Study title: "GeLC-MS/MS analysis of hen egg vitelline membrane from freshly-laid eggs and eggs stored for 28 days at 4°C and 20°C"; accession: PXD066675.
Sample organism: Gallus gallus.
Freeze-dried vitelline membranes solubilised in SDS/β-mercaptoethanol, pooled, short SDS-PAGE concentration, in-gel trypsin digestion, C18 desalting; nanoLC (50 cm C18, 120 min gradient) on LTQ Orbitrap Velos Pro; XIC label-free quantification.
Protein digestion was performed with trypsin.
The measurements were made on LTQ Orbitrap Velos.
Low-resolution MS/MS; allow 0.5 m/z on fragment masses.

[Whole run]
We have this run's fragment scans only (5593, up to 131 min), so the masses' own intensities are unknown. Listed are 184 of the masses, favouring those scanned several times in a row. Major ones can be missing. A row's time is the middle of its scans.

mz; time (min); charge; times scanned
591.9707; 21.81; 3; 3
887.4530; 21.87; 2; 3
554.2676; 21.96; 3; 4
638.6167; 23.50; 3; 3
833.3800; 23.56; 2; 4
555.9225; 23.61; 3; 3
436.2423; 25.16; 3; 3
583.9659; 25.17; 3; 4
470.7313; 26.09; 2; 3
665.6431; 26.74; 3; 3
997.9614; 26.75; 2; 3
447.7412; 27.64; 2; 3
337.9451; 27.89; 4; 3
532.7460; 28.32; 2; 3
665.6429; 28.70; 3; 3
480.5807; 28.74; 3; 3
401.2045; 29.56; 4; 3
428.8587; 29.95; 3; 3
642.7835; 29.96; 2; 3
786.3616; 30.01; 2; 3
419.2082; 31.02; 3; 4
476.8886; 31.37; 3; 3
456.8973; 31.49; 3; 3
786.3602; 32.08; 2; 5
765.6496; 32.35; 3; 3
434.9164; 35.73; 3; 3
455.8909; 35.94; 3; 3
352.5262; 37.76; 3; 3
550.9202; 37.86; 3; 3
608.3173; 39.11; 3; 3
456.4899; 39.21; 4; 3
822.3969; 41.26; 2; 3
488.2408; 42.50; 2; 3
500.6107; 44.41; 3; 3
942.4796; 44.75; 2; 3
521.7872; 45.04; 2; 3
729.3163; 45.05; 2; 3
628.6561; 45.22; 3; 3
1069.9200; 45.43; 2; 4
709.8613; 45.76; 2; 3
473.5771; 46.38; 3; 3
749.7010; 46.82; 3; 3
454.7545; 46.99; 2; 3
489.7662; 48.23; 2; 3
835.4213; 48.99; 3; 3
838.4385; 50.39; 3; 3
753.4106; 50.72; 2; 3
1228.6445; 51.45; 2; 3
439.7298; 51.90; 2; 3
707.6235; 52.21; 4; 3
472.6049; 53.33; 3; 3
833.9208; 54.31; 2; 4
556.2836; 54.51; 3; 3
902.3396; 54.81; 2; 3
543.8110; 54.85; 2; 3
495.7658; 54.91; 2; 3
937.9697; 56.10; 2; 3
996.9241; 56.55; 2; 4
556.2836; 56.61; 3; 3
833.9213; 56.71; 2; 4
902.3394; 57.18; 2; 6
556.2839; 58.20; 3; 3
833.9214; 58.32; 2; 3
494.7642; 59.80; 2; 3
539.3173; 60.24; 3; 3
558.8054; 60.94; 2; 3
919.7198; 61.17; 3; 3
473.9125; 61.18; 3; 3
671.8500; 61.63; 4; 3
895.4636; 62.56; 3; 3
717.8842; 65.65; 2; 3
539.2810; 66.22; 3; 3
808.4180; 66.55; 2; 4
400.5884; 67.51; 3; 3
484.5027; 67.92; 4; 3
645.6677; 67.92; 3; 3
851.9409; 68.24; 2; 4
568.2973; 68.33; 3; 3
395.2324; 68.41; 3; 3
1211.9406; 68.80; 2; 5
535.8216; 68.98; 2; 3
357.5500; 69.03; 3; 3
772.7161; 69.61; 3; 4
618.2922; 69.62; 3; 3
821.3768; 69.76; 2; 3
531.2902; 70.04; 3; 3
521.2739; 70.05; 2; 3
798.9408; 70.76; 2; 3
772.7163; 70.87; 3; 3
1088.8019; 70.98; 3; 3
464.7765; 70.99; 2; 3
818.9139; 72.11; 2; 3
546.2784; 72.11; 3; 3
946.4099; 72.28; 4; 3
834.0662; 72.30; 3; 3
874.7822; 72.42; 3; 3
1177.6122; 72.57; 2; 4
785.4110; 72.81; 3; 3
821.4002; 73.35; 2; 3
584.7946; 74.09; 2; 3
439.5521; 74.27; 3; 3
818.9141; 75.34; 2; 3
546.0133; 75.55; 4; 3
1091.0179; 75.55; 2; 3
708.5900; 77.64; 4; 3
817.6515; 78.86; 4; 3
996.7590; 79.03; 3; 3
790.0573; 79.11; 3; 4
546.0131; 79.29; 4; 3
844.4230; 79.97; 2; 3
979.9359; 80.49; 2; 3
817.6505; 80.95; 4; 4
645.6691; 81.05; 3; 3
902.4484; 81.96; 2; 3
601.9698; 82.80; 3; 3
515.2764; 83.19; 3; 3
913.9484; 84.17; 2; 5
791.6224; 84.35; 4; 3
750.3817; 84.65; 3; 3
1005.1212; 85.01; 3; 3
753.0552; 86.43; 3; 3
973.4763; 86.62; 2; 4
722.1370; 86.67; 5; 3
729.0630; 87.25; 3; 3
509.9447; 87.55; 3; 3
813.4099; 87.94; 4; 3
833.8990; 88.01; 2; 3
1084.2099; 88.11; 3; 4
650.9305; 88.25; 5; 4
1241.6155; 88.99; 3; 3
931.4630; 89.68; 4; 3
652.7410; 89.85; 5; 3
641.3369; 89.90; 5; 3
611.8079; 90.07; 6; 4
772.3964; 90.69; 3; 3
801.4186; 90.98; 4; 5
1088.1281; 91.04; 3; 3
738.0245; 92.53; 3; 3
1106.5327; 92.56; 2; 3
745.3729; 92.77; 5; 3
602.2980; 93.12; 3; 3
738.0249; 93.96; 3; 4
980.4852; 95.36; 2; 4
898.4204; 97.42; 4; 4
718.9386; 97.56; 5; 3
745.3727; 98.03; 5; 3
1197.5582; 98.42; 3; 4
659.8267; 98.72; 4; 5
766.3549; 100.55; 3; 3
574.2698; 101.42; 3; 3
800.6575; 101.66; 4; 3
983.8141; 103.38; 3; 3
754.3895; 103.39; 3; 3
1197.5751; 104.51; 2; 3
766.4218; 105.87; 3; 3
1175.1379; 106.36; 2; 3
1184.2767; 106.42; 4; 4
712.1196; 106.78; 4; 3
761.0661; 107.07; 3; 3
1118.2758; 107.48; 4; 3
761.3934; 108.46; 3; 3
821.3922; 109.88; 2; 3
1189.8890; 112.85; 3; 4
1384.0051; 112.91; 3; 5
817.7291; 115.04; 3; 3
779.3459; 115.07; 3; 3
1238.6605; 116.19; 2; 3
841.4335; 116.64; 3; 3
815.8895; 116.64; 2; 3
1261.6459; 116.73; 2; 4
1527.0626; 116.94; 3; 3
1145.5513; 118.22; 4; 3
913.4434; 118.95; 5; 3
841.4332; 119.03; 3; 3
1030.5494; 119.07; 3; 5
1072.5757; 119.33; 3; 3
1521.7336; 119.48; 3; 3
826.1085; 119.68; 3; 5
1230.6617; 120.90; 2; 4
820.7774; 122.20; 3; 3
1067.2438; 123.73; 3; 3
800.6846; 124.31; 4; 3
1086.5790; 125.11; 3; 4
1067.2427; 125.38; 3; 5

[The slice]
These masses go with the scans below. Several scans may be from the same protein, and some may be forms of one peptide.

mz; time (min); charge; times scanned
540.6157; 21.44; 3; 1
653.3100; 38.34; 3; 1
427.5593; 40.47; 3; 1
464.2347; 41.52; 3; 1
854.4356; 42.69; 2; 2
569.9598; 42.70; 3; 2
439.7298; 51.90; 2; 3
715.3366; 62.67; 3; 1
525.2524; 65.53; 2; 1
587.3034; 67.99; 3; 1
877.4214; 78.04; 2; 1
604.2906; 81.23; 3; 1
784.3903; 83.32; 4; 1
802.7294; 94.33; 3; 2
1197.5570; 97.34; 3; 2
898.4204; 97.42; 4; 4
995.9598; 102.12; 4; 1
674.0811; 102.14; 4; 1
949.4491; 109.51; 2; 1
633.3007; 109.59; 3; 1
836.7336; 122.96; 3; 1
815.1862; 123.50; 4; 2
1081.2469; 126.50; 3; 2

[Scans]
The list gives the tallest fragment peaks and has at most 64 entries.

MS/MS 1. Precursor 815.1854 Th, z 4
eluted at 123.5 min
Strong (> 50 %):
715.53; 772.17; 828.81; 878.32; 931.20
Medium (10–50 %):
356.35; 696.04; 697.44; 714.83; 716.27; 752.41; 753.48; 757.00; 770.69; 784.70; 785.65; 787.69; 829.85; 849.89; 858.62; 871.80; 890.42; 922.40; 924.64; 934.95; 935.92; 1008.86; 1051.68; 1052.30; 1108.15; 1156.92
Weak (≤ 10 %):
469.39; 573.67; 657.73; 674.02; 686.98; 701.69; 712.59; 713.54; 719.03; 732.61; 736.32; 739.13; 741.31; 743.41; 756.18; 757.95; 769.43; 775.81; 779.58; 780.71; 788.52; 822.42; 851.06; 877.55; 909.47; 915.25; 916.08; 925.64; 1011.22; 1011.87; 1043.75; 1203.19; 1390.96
Peptide call: ILELPFASGDLSM[+15.9949]LVLLPDEVSDLERIEK
Confidence: 0.99
Ion assignments:
ion	m/z
b3	356.35
b4	469.39
y12^2	715.53
y6-NH3	770.69
y13^2	772.17
b7	784.70
y6	787.69
y14^2	828.81
b16^2	858.62
b8	871.80
y15^2	878.32
b17^2	915.25
y16^2	934.95
b10	1043.75
y18^2	1051.68
b11	1156.92
b13	1390.96

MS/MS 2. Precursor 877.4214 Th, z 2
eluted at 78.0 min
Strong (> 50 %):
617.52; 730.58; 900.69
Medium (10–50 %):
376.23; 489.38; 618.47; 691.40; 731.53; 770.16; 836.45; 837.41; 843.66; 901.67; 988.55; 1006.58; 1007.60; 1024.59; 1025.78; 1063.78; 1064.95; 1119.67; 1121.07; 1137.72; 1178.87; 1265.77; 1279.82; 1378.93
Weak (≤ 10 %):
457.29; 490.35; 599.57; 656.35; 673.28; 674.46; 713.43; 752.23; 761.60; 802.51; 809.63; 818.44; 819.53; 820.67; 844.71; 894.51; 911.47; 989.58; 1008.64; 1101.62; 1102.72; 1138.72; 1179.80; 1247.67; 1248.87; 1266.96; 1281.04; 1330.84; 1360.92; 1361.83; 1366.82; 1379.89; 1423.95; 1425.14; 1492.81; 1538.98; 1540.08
Peptide call: NTDGSTDYGILQINSR
Confidence: 0.99
Ion assignments:
ion	m/z
y3	376.23
b5-H2O	457.29
y4	489.38
y4 isotope	490.35
y5-H2O	599.57
y5	617.52
y5 isotope	618.47
b7-H2O	673.28
b7	691.40
y6	730.58
y6 isotope	731.53
y14^2	770.16
y15^2	820.67
b8-H2O	836.45
b8-NH3	837.41
y7	843.66
y7 isotope	844.71
b9-NH3	894.51
y8	900.69
y8 isotope	901.67
b9	911.47
b10-H2O	1006.58
b10-NH3	1007.60
b10-NH3 isotope	1008.64
b10	1024.59
b10 isotope	1025.78
y9	1063.78
y9 isotope	1064.95
b11-H2O	1119.67
b11	1137.72
b11 isotope	1138.72
y10	1178.87
y10 isotope	1179.80
b12-H2O	1247.67
b12	1265.77
b12 isotope	1266.96
y11	1279.82
b13-H2O	1360.92
b13-NH3	1361.83
y12	1366.82
b13	1378.93
b13 isotope	1379.89
y13	1423.95
y13 isotope	1425.14
b14	1492.81
y14	1538.98
y14 isotope	1540.08

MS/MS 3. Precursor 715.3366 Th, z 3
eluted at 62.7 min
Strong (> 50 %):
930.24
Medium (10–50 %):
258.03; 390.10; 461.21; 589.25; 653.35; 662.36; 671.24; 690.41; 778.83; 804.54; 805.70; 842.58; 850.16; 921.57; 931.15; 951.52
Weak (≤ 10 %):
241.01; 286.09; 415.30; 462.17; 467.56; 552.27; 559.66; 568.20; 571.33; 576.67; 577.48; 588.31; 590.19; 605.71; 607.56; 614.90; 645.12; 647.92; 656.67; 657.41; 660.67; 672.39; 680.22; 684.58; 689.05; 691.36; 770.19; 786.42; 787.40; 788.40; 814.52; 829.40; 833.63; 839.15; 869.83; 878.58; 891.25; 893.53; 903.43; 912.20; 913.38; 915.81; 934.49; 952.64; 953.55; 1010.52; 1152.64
Peptide call: WVC[+57.0215]AAKFESNFNTQATNR
Confidence: 0.99
Ion assignments:
ion	m/z
a2	258.03
b2	286.09
y3	390.10
y4	461.21
y4 isotope	462.17
b5	588.31
y5	589.25
y5 isotope	590.19
y17^3	653.35
b11^2	671.24
y6	690.41
y6 isotope	691.36
y13^2 or b13^2	778.83
y7-H2O	786.42
y7-NH3	787.40
y7-NH3 isotope	788.40
y7	804.54
y7 isotope	805.70
y14^2	814.52
b14^2	842.58
y15^2	850.16
y16^2	930.24
y8-NH3	934.49
y8	951.52
y8 isotope	952.64
y10	1152.64

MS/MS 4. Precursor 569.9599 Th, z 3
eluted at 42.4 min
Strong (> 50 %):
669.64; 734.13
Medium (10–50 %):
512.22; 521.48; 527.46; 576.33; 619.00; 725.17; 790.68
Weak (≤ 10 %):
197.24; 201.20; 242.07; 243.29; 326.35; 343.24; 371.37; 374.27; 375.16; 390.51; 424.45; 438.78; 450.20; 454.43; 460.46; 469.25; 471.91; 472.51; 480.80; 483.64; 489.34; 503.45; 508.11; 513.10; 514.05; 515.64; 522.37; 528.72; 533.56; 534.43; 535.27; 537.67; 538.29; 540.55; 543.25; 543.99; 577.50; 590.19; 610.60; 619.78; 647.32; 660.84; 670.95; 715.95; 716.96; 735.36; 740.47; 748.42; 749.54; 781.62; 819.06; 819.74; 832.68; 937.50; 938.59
Peptide call: AGLETVNFKTASDQAR
Confidence: 0.99
Ion assignments:
ion	m/z
b3	242.07
b4	371.37
y3	374.27
y8^2	438.78
y4	489.34
y9^2	512.22
y14-H2O^3	521.48
y14^3	527.46
y5	576.33
y5 isotope	577.50
y11^2	619.00
y6	647.32
y12^2	669.64
y13-H2O^2	725.17
y13^2	734.13
y7	748.42
y7 isotope	749.54
y14^2	790.68
y15^2	819.06

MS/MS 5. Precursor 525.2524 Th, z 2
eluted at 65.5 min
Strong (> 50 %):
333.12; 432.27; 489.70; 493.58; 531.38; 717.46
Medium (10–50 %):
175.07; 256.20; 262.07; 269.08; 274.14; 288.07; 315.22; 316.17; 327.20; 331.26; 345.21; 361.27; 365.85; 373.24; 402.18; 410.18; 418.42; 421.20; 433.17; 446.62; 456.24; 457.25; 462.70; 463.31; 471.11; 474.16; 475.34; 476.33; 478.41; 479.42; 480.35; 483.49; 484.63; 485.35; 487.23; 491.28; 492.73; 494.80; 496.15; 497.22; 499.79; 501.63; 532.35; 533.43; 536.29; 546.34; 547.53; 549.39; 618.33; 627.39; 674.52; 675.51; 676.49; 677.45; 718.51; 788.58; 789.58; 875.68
Peptide call: M[+15.9949]NAWVAWR
Confidence: 0.99
Ion assignments:
ion	m/z
y1	175.07
b2	262.07
b3-H2O	315.22
b3-NH3	316.17
b3	333.12
y2	361.27
y3	432.27
y3 isotope	433.17
y4	531.38
y4 isotope	532.35
b5	618.33
y5	717.46
y5 isotope	718.51
y6	788.58
y6 isotope	789.58

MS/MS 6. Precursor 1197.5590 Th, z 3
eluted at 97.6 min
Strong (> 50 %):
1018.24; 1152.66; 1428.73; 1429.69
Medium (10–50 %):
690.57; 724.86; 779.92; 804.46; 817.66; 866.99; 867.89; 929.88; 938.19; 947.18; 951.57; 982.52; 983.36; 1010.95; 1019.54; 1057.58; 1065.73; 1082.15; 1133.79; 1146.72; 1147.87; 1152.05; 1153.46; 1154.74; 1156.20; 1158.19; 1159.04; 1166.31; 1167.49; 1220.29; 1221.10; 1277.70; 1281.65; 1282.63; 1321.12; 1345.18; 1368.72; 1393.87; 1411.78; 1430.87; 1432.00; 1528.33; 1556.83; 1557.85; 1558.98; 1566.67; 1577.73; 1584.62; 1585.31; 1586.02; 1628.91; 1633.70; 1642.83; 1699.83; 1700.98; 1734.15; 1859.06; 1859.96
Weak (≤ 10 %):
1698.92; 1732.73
Relative to scan 3, the neutral mass is about 1446.67 Da heavier. The peaks in common include scan 3's y7, y8 and y10.
Peptide call: HGLDNYRGYSLGNWVC[+57.0215]AAKFESNFNTQATNR
Confidence: 0.90
Ion assignments:
ion	m/z
y7	804.46
b14^2	817.66
b15^2	866.99
y16^2 or b24^3	929.88
b16-H2O^2	938.19
b16^2	947.18
y8	951.57
b17^2	982.52
b18^2	1018.24
b19^2	1082.15
b20-H2O^2	1146.72
y30^3	1152.05
y10	1152.66
y10 isotope	1153.46
y20^2	1158.19
b21^2	1220.29
y11	1281.65
y11 isotope	1282.63
y12	1428.73
y12 isotope	1429.69
y13	1556.83
y13 isotope	1557.85
y15	1698.92
y15 isotope	1699.83
y16	1859.06
y16 isotope	1859.96

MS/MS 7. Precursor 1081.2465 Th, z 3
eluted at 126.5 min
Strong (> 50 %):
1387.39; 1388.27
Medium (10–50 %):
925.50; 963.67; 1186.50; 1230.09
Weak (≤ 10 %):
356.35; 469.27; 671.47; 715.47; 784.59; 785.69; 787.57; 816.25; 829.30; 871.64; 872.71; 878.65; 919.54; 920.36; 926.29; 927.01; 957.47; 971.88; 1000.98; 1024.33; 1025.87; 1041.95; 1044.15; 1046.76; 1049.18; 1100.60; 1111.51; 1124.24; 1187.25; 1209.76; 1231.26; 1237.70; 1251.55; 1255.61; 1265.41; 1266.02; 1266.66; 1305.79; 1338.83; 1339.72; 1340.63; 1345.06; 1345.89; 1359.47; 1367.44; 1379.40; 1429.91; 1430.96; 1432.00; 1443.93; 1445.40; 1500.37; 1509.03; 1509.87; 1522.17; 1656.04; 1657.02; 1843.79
Relative to scan 1, the neutral mass is about 15.99 Da lighter. The peaks in common include scan 1's b3, b4 and y12^2.
Peptide call: ILELPFASGDLSMLVLLPDEVSDLERIEK
Confidence: 0.90
Ion assignments:
ion	m/z
b3	356.35
b4	469.27
y12^2	715.47
y25^3 or y16-H2O^2	925.50
y19^2	1100.60
y21^2	1186.50
y22^2	1230.09
y23^2	1265.41
y24^2	1338.83
y25^2	1387.39
y12	1429.91
y12 isotope	1430.96
y26^2	1443.93

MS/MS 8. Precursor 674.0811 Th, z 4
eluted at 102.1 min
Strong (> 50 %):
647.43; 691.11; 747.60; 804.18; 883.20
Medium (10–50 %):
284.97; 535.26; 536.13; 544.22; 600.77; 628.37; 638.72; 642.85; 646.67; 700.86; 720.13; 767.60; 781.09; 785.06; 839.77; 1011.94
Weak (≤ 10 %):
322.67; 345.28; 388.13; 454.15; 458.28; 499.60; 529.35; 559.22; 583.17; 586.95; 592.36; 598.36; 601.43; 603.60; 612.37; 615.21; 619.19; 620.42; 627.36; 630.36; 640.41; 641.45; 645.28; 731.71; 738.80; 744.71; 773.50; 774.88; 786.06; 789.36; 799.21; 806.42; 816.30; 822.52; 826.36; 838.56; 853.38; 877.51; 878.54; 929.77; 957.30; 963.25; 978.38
Peptide call: [+57.0215]-NLC[+57.0215]NIPC[+57.0215]SALLSSDITASVNC[+57.0215]AKK
Confidence: 0.60
Runners-up: other, probability 0.40
Ion assignments:
ion	m/z
b2	284.97
b4	559.22
y5	620.42
y12^2	647.43
y13^2	691.11
b12^2	700.86
y14^2	747.60
y7-NH3	789.36
y15^2	804.18
y7	806.42
y16^2	839.77
y8	877.51
y17^2	883.20
y18^2	963.25
y9	978.38
y19^2	1011.94

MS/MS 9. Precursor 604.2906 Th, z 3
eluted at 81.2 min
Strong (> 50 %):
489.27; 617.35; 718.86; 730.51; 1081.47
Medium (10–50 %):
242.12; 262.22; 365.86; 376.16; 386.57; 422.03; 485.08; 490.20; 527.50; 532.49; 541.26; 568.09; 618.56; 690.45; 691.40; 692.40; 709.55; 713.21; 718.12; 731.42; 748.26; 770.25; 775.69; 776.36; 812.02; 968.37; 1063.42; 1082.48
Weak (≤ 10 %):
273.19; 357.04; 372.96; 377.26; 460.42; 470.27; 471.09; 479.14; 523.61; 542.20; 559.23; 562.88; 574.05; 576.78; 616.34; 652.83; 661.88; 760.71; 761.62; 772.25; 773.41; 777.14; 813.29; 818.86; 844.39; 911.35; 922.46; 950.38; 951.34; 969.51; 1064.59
Peptide call: [+57.0215]-NTDGSTDYGILQINSR
Confidence: 0.50
Runners-up: NTDGSTD[+57.0215]YGILQINSR, probability 0.20; other, probability 0.30
Localization is not certain.
Ion assignments (first sequence):
ion	m/z
y2	262.22
b2	273.19
y6^2	365.86
y3	376.16
y3 isotope	377.26
b9^2	485.08
y4	489.27
y4 isotope	490.20
y9^2	532.49
b10^2	541.26
y5	617.35
b12-H2O^2	652.83
b12^2	661.88
b13-H2O^2	709.55
y6	730.51
y6 isotope	731.42
b7	748.26
y14^2	770.25
b14^2	775.69
b15^2	818.86
b8	911.35
b9-H2O	950.38
b9	968.37
b9 isotope	969.51
b10-H2O	1063.42
b10-H2O isotope	1064.59
b10	1081.47
b10 isotope	1082.48

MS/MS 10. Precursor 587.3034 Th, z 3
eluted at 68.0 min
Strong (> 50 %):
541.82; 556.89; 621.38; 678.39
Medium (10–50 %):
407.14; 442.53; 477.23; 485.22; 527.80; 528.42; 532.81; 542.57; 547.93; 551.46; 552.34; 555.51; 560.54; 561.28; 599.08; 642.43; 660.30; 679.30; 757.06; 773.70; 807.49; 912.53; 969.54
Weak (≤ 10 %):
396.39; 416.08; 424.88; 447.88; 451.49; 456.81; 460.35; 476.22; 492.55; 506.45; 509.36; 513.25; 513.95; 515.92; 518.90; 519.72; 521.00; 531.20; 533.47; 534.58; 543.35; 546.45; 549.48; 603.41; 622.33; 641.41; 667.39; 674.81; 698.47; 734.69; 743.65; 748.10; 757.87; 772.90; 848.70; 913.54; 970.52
Peptide call: ALH[+57.0215]FDSIAGLGGSTQTK
Confidence: 0.30
Runners-up: [+57.0215]-ALHFDSIAGLGGSTQTK, probability 0.20; ALHFD[+57.0215]SIAGLGGSTQTK, probability 0.20; other, probability 0.30
Localization is not certain.
Ion assignments (first sequence):
ion	m/z
y8^2	396.39
y9^2	424.88
b8-H2O^2	447.88
b8^2	456.81
y4	477.23
b9^2	485.22
b10^2	541.82
y12^2	560.54
b12^2	599.08
y6	621.38
y6 isotope	622.33
b5	641.41
b13^2	642.43
y7	678.39
y7 isotope	679.30
b15^2	757.06
b16^2	807.49
b8	912.53
b8 isotope	913.54
b9	969.54
b9 isotope	970.52

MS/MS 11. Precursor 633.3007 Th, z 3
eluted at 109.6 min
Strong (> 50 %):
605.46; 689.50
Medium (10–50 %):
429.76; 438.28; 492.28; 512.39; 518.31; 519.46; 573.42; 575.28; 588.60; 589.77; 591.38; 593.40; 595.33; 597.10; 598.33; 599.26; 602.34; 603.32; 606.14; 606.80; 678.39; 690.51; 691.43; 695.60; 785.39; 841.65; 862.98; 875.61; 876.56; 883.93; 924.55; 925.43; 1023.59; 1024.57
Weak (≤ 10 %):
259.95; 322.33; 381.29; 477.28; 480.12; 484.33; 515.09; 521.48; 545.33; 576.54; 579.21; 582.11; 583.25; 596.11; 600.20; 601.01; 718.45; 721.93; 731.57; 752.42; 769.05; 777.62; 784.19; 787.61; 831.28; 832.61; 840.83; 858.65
Peptide call: C[+57.0215]GYVLSEDVWGNPVFR
Confidence: 0.99
Ion assignments:
ion	m/z
y4^2	259.95
y2	322.33
b3	381.29
b9^2	512.39
y4	518.31
y4 isotope	519.46
y9^2	545.33
b5	593.40
b10^2	605.46
y6	689.50
y6 isotope	690.51
y7	875.61
y7 isotope	876.56
b8	924.55
b8 isotope	925.43
b9	1023.59
b9 isotope	1024.57

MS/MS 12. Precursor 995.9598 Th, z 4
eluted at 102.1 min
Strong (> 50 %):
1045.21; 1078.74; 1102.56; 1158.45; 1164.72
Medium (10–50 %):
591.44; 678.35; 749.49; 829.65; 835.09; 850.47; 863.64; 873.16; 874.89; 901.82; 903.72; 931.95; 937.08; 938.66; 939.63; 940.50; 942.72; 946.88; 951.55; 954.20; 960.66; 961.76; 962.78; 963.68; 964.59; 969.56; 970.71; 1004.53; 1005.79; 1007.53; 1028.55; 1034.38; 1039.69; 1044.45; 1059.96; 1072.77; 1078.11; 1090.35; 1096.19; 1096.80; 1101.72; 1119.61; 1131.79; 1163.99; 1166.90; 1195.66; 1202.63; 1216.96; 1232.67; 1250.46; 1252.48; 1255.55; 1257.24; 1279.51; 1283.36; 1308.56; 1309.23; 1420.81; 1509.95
Peptide call: WWC[+57.0215]NDGRTPGSRNLC[+57.0215]NIPC[+57.0215]SALLSSDITASVNC[+57.0215]AK
Confidence: 0.90
Ion assignments:
ion	m/z
y5	591.44
y6	678.35
y7	749.49
y8	850.47
y26^3	937.08
y27^3	969.56
y10	1078.74
b31^3 or b19-H2O^2	1163.99
b20^2	1216.96
b21^2 or y12	1252.48
b22^2	1308.56
b26^2	1509.95

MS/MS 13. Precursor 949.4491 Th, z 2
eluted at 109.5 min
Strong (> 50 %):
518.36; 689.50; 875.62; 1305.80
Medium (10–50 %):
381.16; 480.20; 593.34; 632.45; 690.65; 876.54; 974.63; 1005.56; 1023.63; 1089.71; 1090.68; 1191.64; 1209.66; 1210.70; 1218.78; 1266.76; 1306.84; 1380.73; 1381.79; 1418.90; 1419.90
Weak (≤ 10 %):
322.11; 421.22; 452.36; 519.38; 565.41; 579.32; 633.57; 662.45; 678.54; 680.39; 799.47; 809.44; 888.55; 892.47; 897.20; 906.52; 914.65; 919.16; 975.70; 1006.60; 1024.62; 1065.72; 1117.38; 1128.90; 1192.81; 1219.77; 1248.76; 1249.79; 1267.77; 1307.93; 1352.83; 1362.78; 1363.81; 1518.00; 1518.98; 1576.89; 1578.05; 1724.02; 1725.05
The same neutral mass as scan 11, in a different charge state and at about the same time. The peaks in common include that scan's b3, b5, b9, y2, y4, y6 and y7.
Peptide call: C[+57.0215]GYVLSEDVWGNPVFR
Confidence: 0.99
Ion assignments:
ion	m/z
y2	322.11
b3	381.16
y3	421.22
a4	452.36
b4	480.20
y4	518.36
y4 isotope	519.38
a5	565.41
b5	593.34
y5	632.45
y5 isotope	633.57
b6-H2O	662.45
b6	680.39
y6	689.50
y6 isotope	690.65
b7	809.44
y7	875.62
y7 isotope	876.54
b8-H2O	906.52
y8	974.63
y8 isotope	975.70
b9-H2O	1005.56
b9-H2O isotope	1006.60
b9	1023.63
b9 isotope	1024.62
y9	1089.71
y9 isotope	1090.68
b10-H2O	1191.64
b10-H2O isotope	1192.81
b10	1209.66
b10 isotope	1210.70
y10	1218.78
y10 isotope	1219.77
b11-H2O	1248.76
b11-H2O isotope	1249.79
b11	1266.76
b11 isotope	1267.77
y11	1305.80
y11 isotope	1306.84
a12	1352.83
b12-H2O	1362.78
b12-NH3	1363.81
b12	1380.73
b12 isotope	1381.79
y12	1418.90
y12 isotope	1419.90
y13	1518.00
y13 isotope	1518.98
b14	1576.89
b14 isotope	1578.05
b15	1724.02
b15 isotope	1725.05

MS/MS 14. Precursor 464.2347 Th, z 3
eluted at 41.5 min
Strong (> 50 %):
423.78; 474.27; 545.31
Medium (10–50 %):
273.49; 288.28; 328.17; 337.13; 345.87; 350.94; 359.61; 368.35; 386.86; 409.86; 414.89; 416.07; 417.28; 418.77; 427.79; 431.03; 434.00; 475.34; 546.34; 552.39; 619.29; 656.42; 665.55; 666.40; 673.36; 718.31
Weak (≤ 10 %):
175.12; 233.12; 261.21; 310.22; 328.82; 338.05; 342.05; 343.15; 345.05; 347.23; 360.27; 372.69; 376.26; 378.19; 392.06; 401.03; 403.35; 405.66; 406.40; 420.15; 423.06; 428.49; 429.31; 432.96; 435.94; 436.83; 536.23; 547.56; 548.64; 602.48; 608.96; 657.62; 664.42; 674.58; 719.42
Peptide call: [+57.0215]-C[+57.0215]KGTDVQAWIR
Confidence: 0.25
Runners-up: C[+57.0215]K[+57.0215]GTDVQAWIR, probability 0.25; C[+57.0215]KGTD[+57.0215]VQAWIR, probability 0.25; other, probability 0.25
Localization is not certain.
Ion assignments (first sequence):
ion	m/z
y1	175.12
y2	288.28
b5^2	310.22
b2-H2O	328.17
y5^2	337.13
b6^2	359.61
y6^2	386.86
b7-H2O^2	414.89
b7^2	423.78
y3	474.27
y3 isotope	475.34
y4	545.31
y4 isotope	546.34
b9^2	552.39
b10^2	608.96
b5	619.29
y5	673.36
b6	718.31
b6 isotope	719.42

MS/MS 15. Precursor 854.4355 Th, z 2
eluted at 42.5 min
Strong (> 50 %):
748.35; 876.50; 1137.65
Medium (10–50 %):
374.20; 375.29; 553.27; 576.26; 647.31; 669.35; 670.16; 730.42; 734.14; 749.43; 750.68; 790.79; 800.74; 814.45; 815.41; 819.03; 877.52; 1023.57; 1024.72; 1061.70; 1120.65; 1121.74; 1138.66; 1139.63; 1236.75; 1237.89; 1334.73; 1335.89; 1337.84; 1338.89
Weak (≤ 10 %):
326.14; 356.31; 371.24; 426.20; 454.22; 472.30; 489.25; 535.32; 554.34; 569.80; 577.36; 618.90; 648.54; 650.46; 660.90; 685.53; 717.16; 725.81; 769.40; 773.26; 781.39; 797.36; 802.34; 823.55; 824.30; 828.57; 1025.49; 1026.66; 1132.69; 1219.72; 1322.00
The same neutral mass as scan 4, in a different charge state and at about the same time. The peaks in common include scan 4's y5, y6, y7, y11^2, y12^2, y13^2, y14^2 and y15^2.
Peptide call: AGLETVNFKTASDQAR
Confidence: 0.99
Ion assignments:
ion	m/z
y3-H2O	356.31
b4	371.24
y3	374.20
y3 isotope	375.29
b5-H2O	454.22
y4	489.25
b6-H2O	553.27
y5	576.26
y5 isotope	577.36
y11^2	618.90
y6	647.31
y12^2	669.35
b7	685.53
y7-H2O	730.42
y13^2	734.14
y7	748.35
y7 isotope	749.43
y14^2	790.79
b8-H2O	814.45
b8-NH3	815.41
y15^2	819.03
y8	876.50
y8 isotope	877.52
y9	1023.57
y9 isotope	1024.72
b10	1061.70
y10-NH3	1120.65
y10-NH3 isotope	1121.74
b11	1132.69
y10	1137.65
y10 isotope	1138.66
y11	1236.75
y11 isotope	1237.89
b13	1334.73
b13 isotope	1335.89
y12	1337.84
y12 isotope	1338.89

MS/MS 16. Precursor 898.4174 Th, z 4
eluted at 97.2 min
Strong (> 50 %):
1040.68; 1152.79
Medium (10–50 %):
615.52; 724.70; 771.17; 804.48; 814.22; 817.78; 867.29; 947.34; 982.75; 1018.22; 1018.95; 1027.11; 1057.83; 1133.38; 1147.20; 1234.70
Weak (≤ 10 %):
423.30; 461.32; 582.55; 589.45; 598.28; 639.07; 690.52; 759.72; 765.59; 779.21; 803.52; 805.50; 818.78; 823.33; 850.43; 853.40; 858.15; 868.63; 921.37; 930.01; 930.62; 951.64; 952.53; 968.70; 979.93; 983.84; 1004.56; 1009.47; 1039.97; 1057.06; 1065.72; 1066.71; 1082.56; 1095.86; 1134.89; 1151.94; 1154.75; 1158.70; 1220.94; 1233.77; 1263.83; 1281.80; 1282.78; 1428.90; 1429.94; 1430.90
The same neutral mass as scan 6, at another charge and at about the same time. Shared peaks include scan 6's b16^2, b17^2, b18^2, y7, y8, y10, y11 and y12.
Peptide call: HGLDNYRGYSLGNWVC[+57.0215]AAKFESNFNTQATNR
Confidence: 0.99
Ion assignments:
ion	m/z
b4	423.30
y4	461.32
b10^2	582.55
y5	589.45
b11^2	639.07
y6	690.52
b13^2	724.70
b20^3	771.17
y13^2	779.21
y7	804.48
y7 isotope	805.50
b14^2	817.78
b15-H2O^2	858.15
b15^2	867.29
b16^2	947.34
y8	951.64
y8 isotope	952.53
y17^2	979.93
b17^2	982.75
b18^2	1018.22
y27^3	1057.06
y9	1065.72
y10	1152.79
y11	1281.80
y11 isotope	1282.78
y12	1428.90
b13-H2O	1429.94
b13-H2O isotope	1430.90

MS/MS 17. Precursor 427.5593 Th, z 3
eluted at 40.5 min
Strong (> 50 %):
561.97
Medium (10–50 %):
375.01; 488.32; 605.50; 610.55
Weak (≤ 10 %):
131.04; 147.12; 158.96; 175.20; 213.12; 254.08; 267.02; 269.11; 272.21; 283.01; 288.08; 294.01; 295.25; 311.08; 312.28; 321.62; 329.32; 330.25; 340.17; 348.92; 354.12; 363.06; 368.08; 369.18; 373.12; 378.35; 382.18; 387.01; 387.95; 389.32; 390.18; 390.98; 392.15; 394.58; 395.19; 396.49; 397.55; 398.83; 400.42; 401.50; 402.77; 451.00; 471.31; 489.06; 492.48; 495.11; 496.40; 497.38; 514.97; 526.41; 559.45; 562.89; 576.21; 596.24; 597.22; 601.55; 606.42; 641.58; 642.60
Peptide call: no confident match

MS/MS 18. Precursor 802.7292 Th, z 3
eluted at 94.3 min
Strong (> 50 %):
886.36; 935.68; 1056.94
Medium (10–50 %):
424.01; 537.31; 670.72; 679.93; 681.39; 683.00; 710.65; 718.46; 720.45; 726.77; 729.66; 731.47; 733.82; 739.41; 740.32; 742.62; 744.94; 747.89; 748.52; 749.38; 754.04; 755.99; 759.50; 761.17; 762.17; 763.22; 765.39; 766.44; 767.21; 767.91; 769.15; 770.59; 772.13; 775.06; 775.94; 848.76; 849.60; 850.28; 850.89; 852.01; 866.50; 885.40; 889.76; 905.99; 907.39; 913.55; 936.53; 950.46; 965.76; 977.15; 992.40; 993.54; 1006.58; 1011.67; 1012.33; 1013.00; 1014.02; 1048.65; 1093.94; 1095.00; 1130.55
Peptide call: FM[+15.9949]EIVAEQALQHFKQNNTIE
Confidence: 0.90
Ion assignments:
ion	m/z
b3 or y7^2	424.01
b4	537.31
y6	718.46
y19^3 or b19^3	754.04
b13-H2O^2	772.13
y15^2	886.36
y16^2	935.68
y17^2	992.40
y18^2	1056.94

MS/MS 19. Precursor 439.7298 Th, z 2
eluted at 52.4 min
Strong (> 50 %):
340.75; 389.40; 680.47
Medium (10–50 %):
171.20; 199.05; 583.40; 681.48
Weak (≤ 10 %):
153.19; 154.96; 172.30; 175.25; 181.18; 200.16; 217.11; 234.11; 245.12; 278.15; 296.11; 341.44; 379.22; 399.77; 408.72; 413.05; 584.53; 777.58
Peptide call: TPPFGGFR
Confidence: 0.99
Ion assignments:
ion	m/z
a2	171.20
y1	175.25
b2	199.05
b3-H2O	278.15
b3	296.11
y6^2	340.75
y7^2	389.40
y5	583.40
y5 isotope	584.53
y6	680.47
y6 isotope	681.48

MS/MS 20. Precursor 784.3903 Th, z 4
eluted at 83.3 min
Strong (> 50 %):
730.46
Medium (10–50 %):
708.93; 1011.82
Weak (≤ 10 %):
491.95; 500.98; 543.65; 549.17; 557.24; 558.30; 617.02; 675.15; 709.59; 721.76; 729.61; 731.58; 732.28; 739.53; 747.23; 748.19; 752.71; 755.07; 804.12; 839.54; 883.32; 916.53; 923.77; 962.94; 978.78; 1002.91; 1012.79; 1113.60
Peptide call: TPGSRNLC[+57.0215]NIPC[+57.0215]SALLSSDITASVNC[+57.0215]AKK
Confidence: 0.90
Ion assignments:
ion	m/z
b10^2	557.24
y19^3	675.15
b13^2	729.61
y19^2	1011.82
b10	1113.60

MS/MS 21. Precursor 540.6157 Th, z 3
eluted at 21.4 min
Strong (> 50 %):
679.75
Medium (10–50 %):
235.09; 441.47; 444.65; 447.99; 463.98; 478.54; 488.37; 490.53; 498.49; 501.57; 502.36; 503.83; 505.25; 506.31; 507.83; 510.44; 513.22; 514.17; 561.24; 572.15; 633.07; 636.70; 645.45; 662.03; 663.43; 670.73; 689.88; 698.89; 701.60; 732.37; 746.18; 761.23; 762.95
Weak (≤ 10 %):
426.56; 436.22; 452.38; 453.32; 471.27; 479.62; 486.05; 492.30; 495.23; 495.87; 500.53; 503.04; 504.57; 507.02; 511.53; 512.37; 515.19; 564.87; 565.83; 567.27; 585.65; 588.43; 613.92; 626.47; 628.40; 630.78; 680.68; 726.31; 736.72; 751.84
Peptide call: VYSKIC[+57.0215]HSGSGLVGR
Confidence: 0.99
Ion assignments:
ion	m/z
b8^2	488.37
y5	501.57
y14^3 or b9-H2O^2	507.83
y11^2	572.15
y6	588.43
y7 or b12^2	645.45
y13^2	679.75
y8	732.37
y14^2	761.23

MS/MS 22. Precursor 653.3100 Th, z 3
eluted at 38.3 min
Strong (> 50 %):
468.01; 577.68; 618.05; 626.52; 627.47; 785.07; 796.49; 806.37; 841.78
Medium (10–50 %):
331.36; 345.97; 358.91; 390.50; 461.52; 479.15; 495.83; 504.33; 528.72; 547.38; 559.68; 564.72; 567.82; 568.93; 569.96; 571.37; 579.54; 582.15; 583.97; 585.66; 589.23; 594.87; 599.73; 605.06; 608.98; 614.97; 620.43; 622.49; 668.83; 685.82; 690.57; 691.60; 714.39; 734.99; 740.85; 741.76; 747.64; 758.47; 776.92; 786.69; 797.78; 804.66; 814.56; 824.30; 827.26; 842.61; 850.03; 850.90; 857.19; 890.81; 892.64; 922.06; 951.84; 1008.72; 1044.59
Relative to scan 3, the neutral mass is about 186.08 Da lighter. Recurring here: scan 3's y3, y4, y6, y7, y14^2 and y15^2.
Peptide call: VC[+57.0215]AAKFESNFNTQATNR
Confidence: 0.99
Ion assignments:
ion	m/z
b3	331.36
y6^2	345.97
y3	390.50
y4	461.52
b9^2	504.33
y5-H2O	571.37
y6	690.57
b14^2	785.07
y7	804.66
b7	806.37
y14^2	814.56
y15^2	850.03
b16^2	892.64

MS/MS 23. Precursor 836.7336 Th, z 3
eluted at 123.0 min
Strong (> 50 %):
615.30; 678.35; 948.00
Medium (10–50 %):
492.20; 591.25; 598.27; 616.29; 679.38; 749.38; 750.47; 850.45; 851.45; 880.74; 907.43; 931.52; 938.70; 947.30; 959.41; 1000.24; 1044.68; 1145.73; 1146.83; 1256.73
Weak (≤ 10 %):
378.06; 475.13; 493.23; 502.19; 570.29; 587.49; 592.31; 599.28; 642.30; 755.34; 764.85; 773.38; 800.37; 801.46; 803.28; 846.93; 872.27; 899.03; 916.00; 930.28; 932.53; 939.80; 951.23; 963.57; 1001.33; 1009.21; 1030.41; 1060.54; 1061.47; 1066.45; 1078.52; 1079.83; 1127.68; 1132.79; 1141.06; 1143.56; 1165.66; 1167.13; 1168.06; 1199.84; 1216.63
Compared with scan 12, the neutral mass is about 1472.63 Da lighter. The peaks in common include that scan's y5, y6, y7, y8 and y10. Moved by the same mass, divided by the ion's charge: scan 12's b26^2 to 773.38 (b14^2 here).
Peptide call: NLC[+57.0215]NIPC[+57.0215]SALLSSDITASVNC[+57.0215]AK
Confidence: 0.99
Ion assignments:
ion	m/z
y3	378.06
y4	492.20
y4 isotope	493.23
b4	502.19
y5	591.25
y5 isotope	592.31
b5-NH3	598.27
b5-NH3 isotope	599.28
b5	615.30
b5 isotope	616.29
y6	678.35
y6 isotope	679.38
y7	749.38
y7 isotope	750.47
b14^2	773.38
y8	850.45
y8 isotope	851.45
b16^2	880.74
y17^2	899.03
b17-H2O^2	907.43
b17^2	916.00
y18-H2O^2	938.70
y18^2	947.30
b8	959.41
y9	963.57
b19-H2O^2	1000.24
b19^2	1009.21
b9	1030.41
y10-H2O	1060.54
y10-NH3 or y20^2	1061.47
y10	1078.52
y21^2	1141.06
b10	1143.56
y11	1165.66
b11	1256.73

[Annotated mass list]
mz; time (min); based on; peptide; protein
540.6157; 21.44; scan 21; VYSKIC[+57.0215]HSGSGLVGR; CLU
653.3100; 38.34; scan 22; VC[+57.0215]AAKFESNFNTQATNR; LYZ
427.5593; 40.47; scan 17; not assigned; -
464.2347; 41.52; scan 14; [+57.0215]-C[+57.0215]KGTDVQAWIR (only a guess); LYZ, if the peptide is right
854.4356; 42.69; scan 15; AGLETVNFKTASDQAR; OVALX
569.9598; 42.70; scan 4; AGLETVNFKTASDQAR; OVALX
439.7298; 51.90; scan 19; TPPFGGFR; CLU
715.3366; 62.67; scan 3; WVC[+57.0215]AAKFESNFNTQATNR; LYZ
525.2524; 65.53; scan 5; M[+15.9949]NAWVAWR; LYZ
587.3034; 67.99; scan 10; ALH[+57.0215]FDSIAGLGGSTQTK (only a guess); OVALX, if the peptide is right
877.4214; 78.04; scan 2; NTDGSTDYGILQINSR; LYZ
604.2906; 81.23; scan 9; [+57.0215]-NTDGSTDYGILQINSR (only a guess); LYZ, if the peptide is right
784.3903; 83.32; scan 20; TPGSRNLC[+57.0215]NIPC[+57.0215]SALLSSDITASVNC[+57.0215]AKK; LYZ
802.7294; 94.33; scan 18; FM[+15.9949]EIVAEQALQHFKQNNTIE; CLU
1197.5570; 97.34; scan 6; HGLDNYRGYSLGNWVC[+57.0215]AAKFESNFNTQATNR; LYZ
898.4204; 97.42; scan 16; HGLDNYRGYSLGNWVC[+57.0215]AAKFESNFNTQATNR; LYZ
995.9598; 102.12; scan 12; WWC[+57.0215]NDGRTPGSRNLC[+57.0215]NIPC[+57.0215]SALLSSDITASVNC[+57.0215]AK; LYZ
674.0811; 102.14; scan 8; [+57.0215]-NLC[+57.0215]NIPC[+57.0215]SALLSSDITASVNC[+57.0215]AKK (uncertain); LYZ, if the peptide is right
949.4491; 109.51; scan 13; C[+57.0215]GYVLSEDVWGNPVFR; Long intergenic non-protein coding RNA 954 (A0A8V0XAA5)
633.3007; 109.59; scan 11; C[+57.0215]GYVLSEDVWGNPVFR; Long intergenic non-protein coding RNA 954 (A0A8V0XAA5)
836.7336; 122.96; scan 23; NLC[+57.0215]NIPC[+57.0215]SALLSSDITASVNC[+57.0215]AK; LYZ
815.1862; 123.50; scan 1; ILELPFASGDLSM[+15.9949]LVLLPDEVSDLERIEK; OVALX
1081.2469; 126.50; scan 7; ILELPFASGDLSMLVLLPDEVSDLERIEK; OVALX

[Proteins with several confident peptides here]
- Scans 1, 4, 7 and 15: 2 peptides of Ovalbumin-related protein X (SERPINB14C) (OVALX, A0A8V0YAS0). These scans cover residues 187-202 and 289-317 of its 447 residues. Scan 10 may belong here too.
- Scans 2, 3, 5, 6, 12, 16, 20, 22 and 23: 8 peptides of Lysozyme C (LYZ, P00698). These scans cover residues 33-115 and 123-130 of its 147 residues. Scans 8, 9 and 14 may belong here too.
- Scans 18, 19 and 21: 3 peptides of Clusterin (CLU, A0A8V0Y0J2). These scans cover residues 175-189, 258-265 and 484-503 of its 503 residues.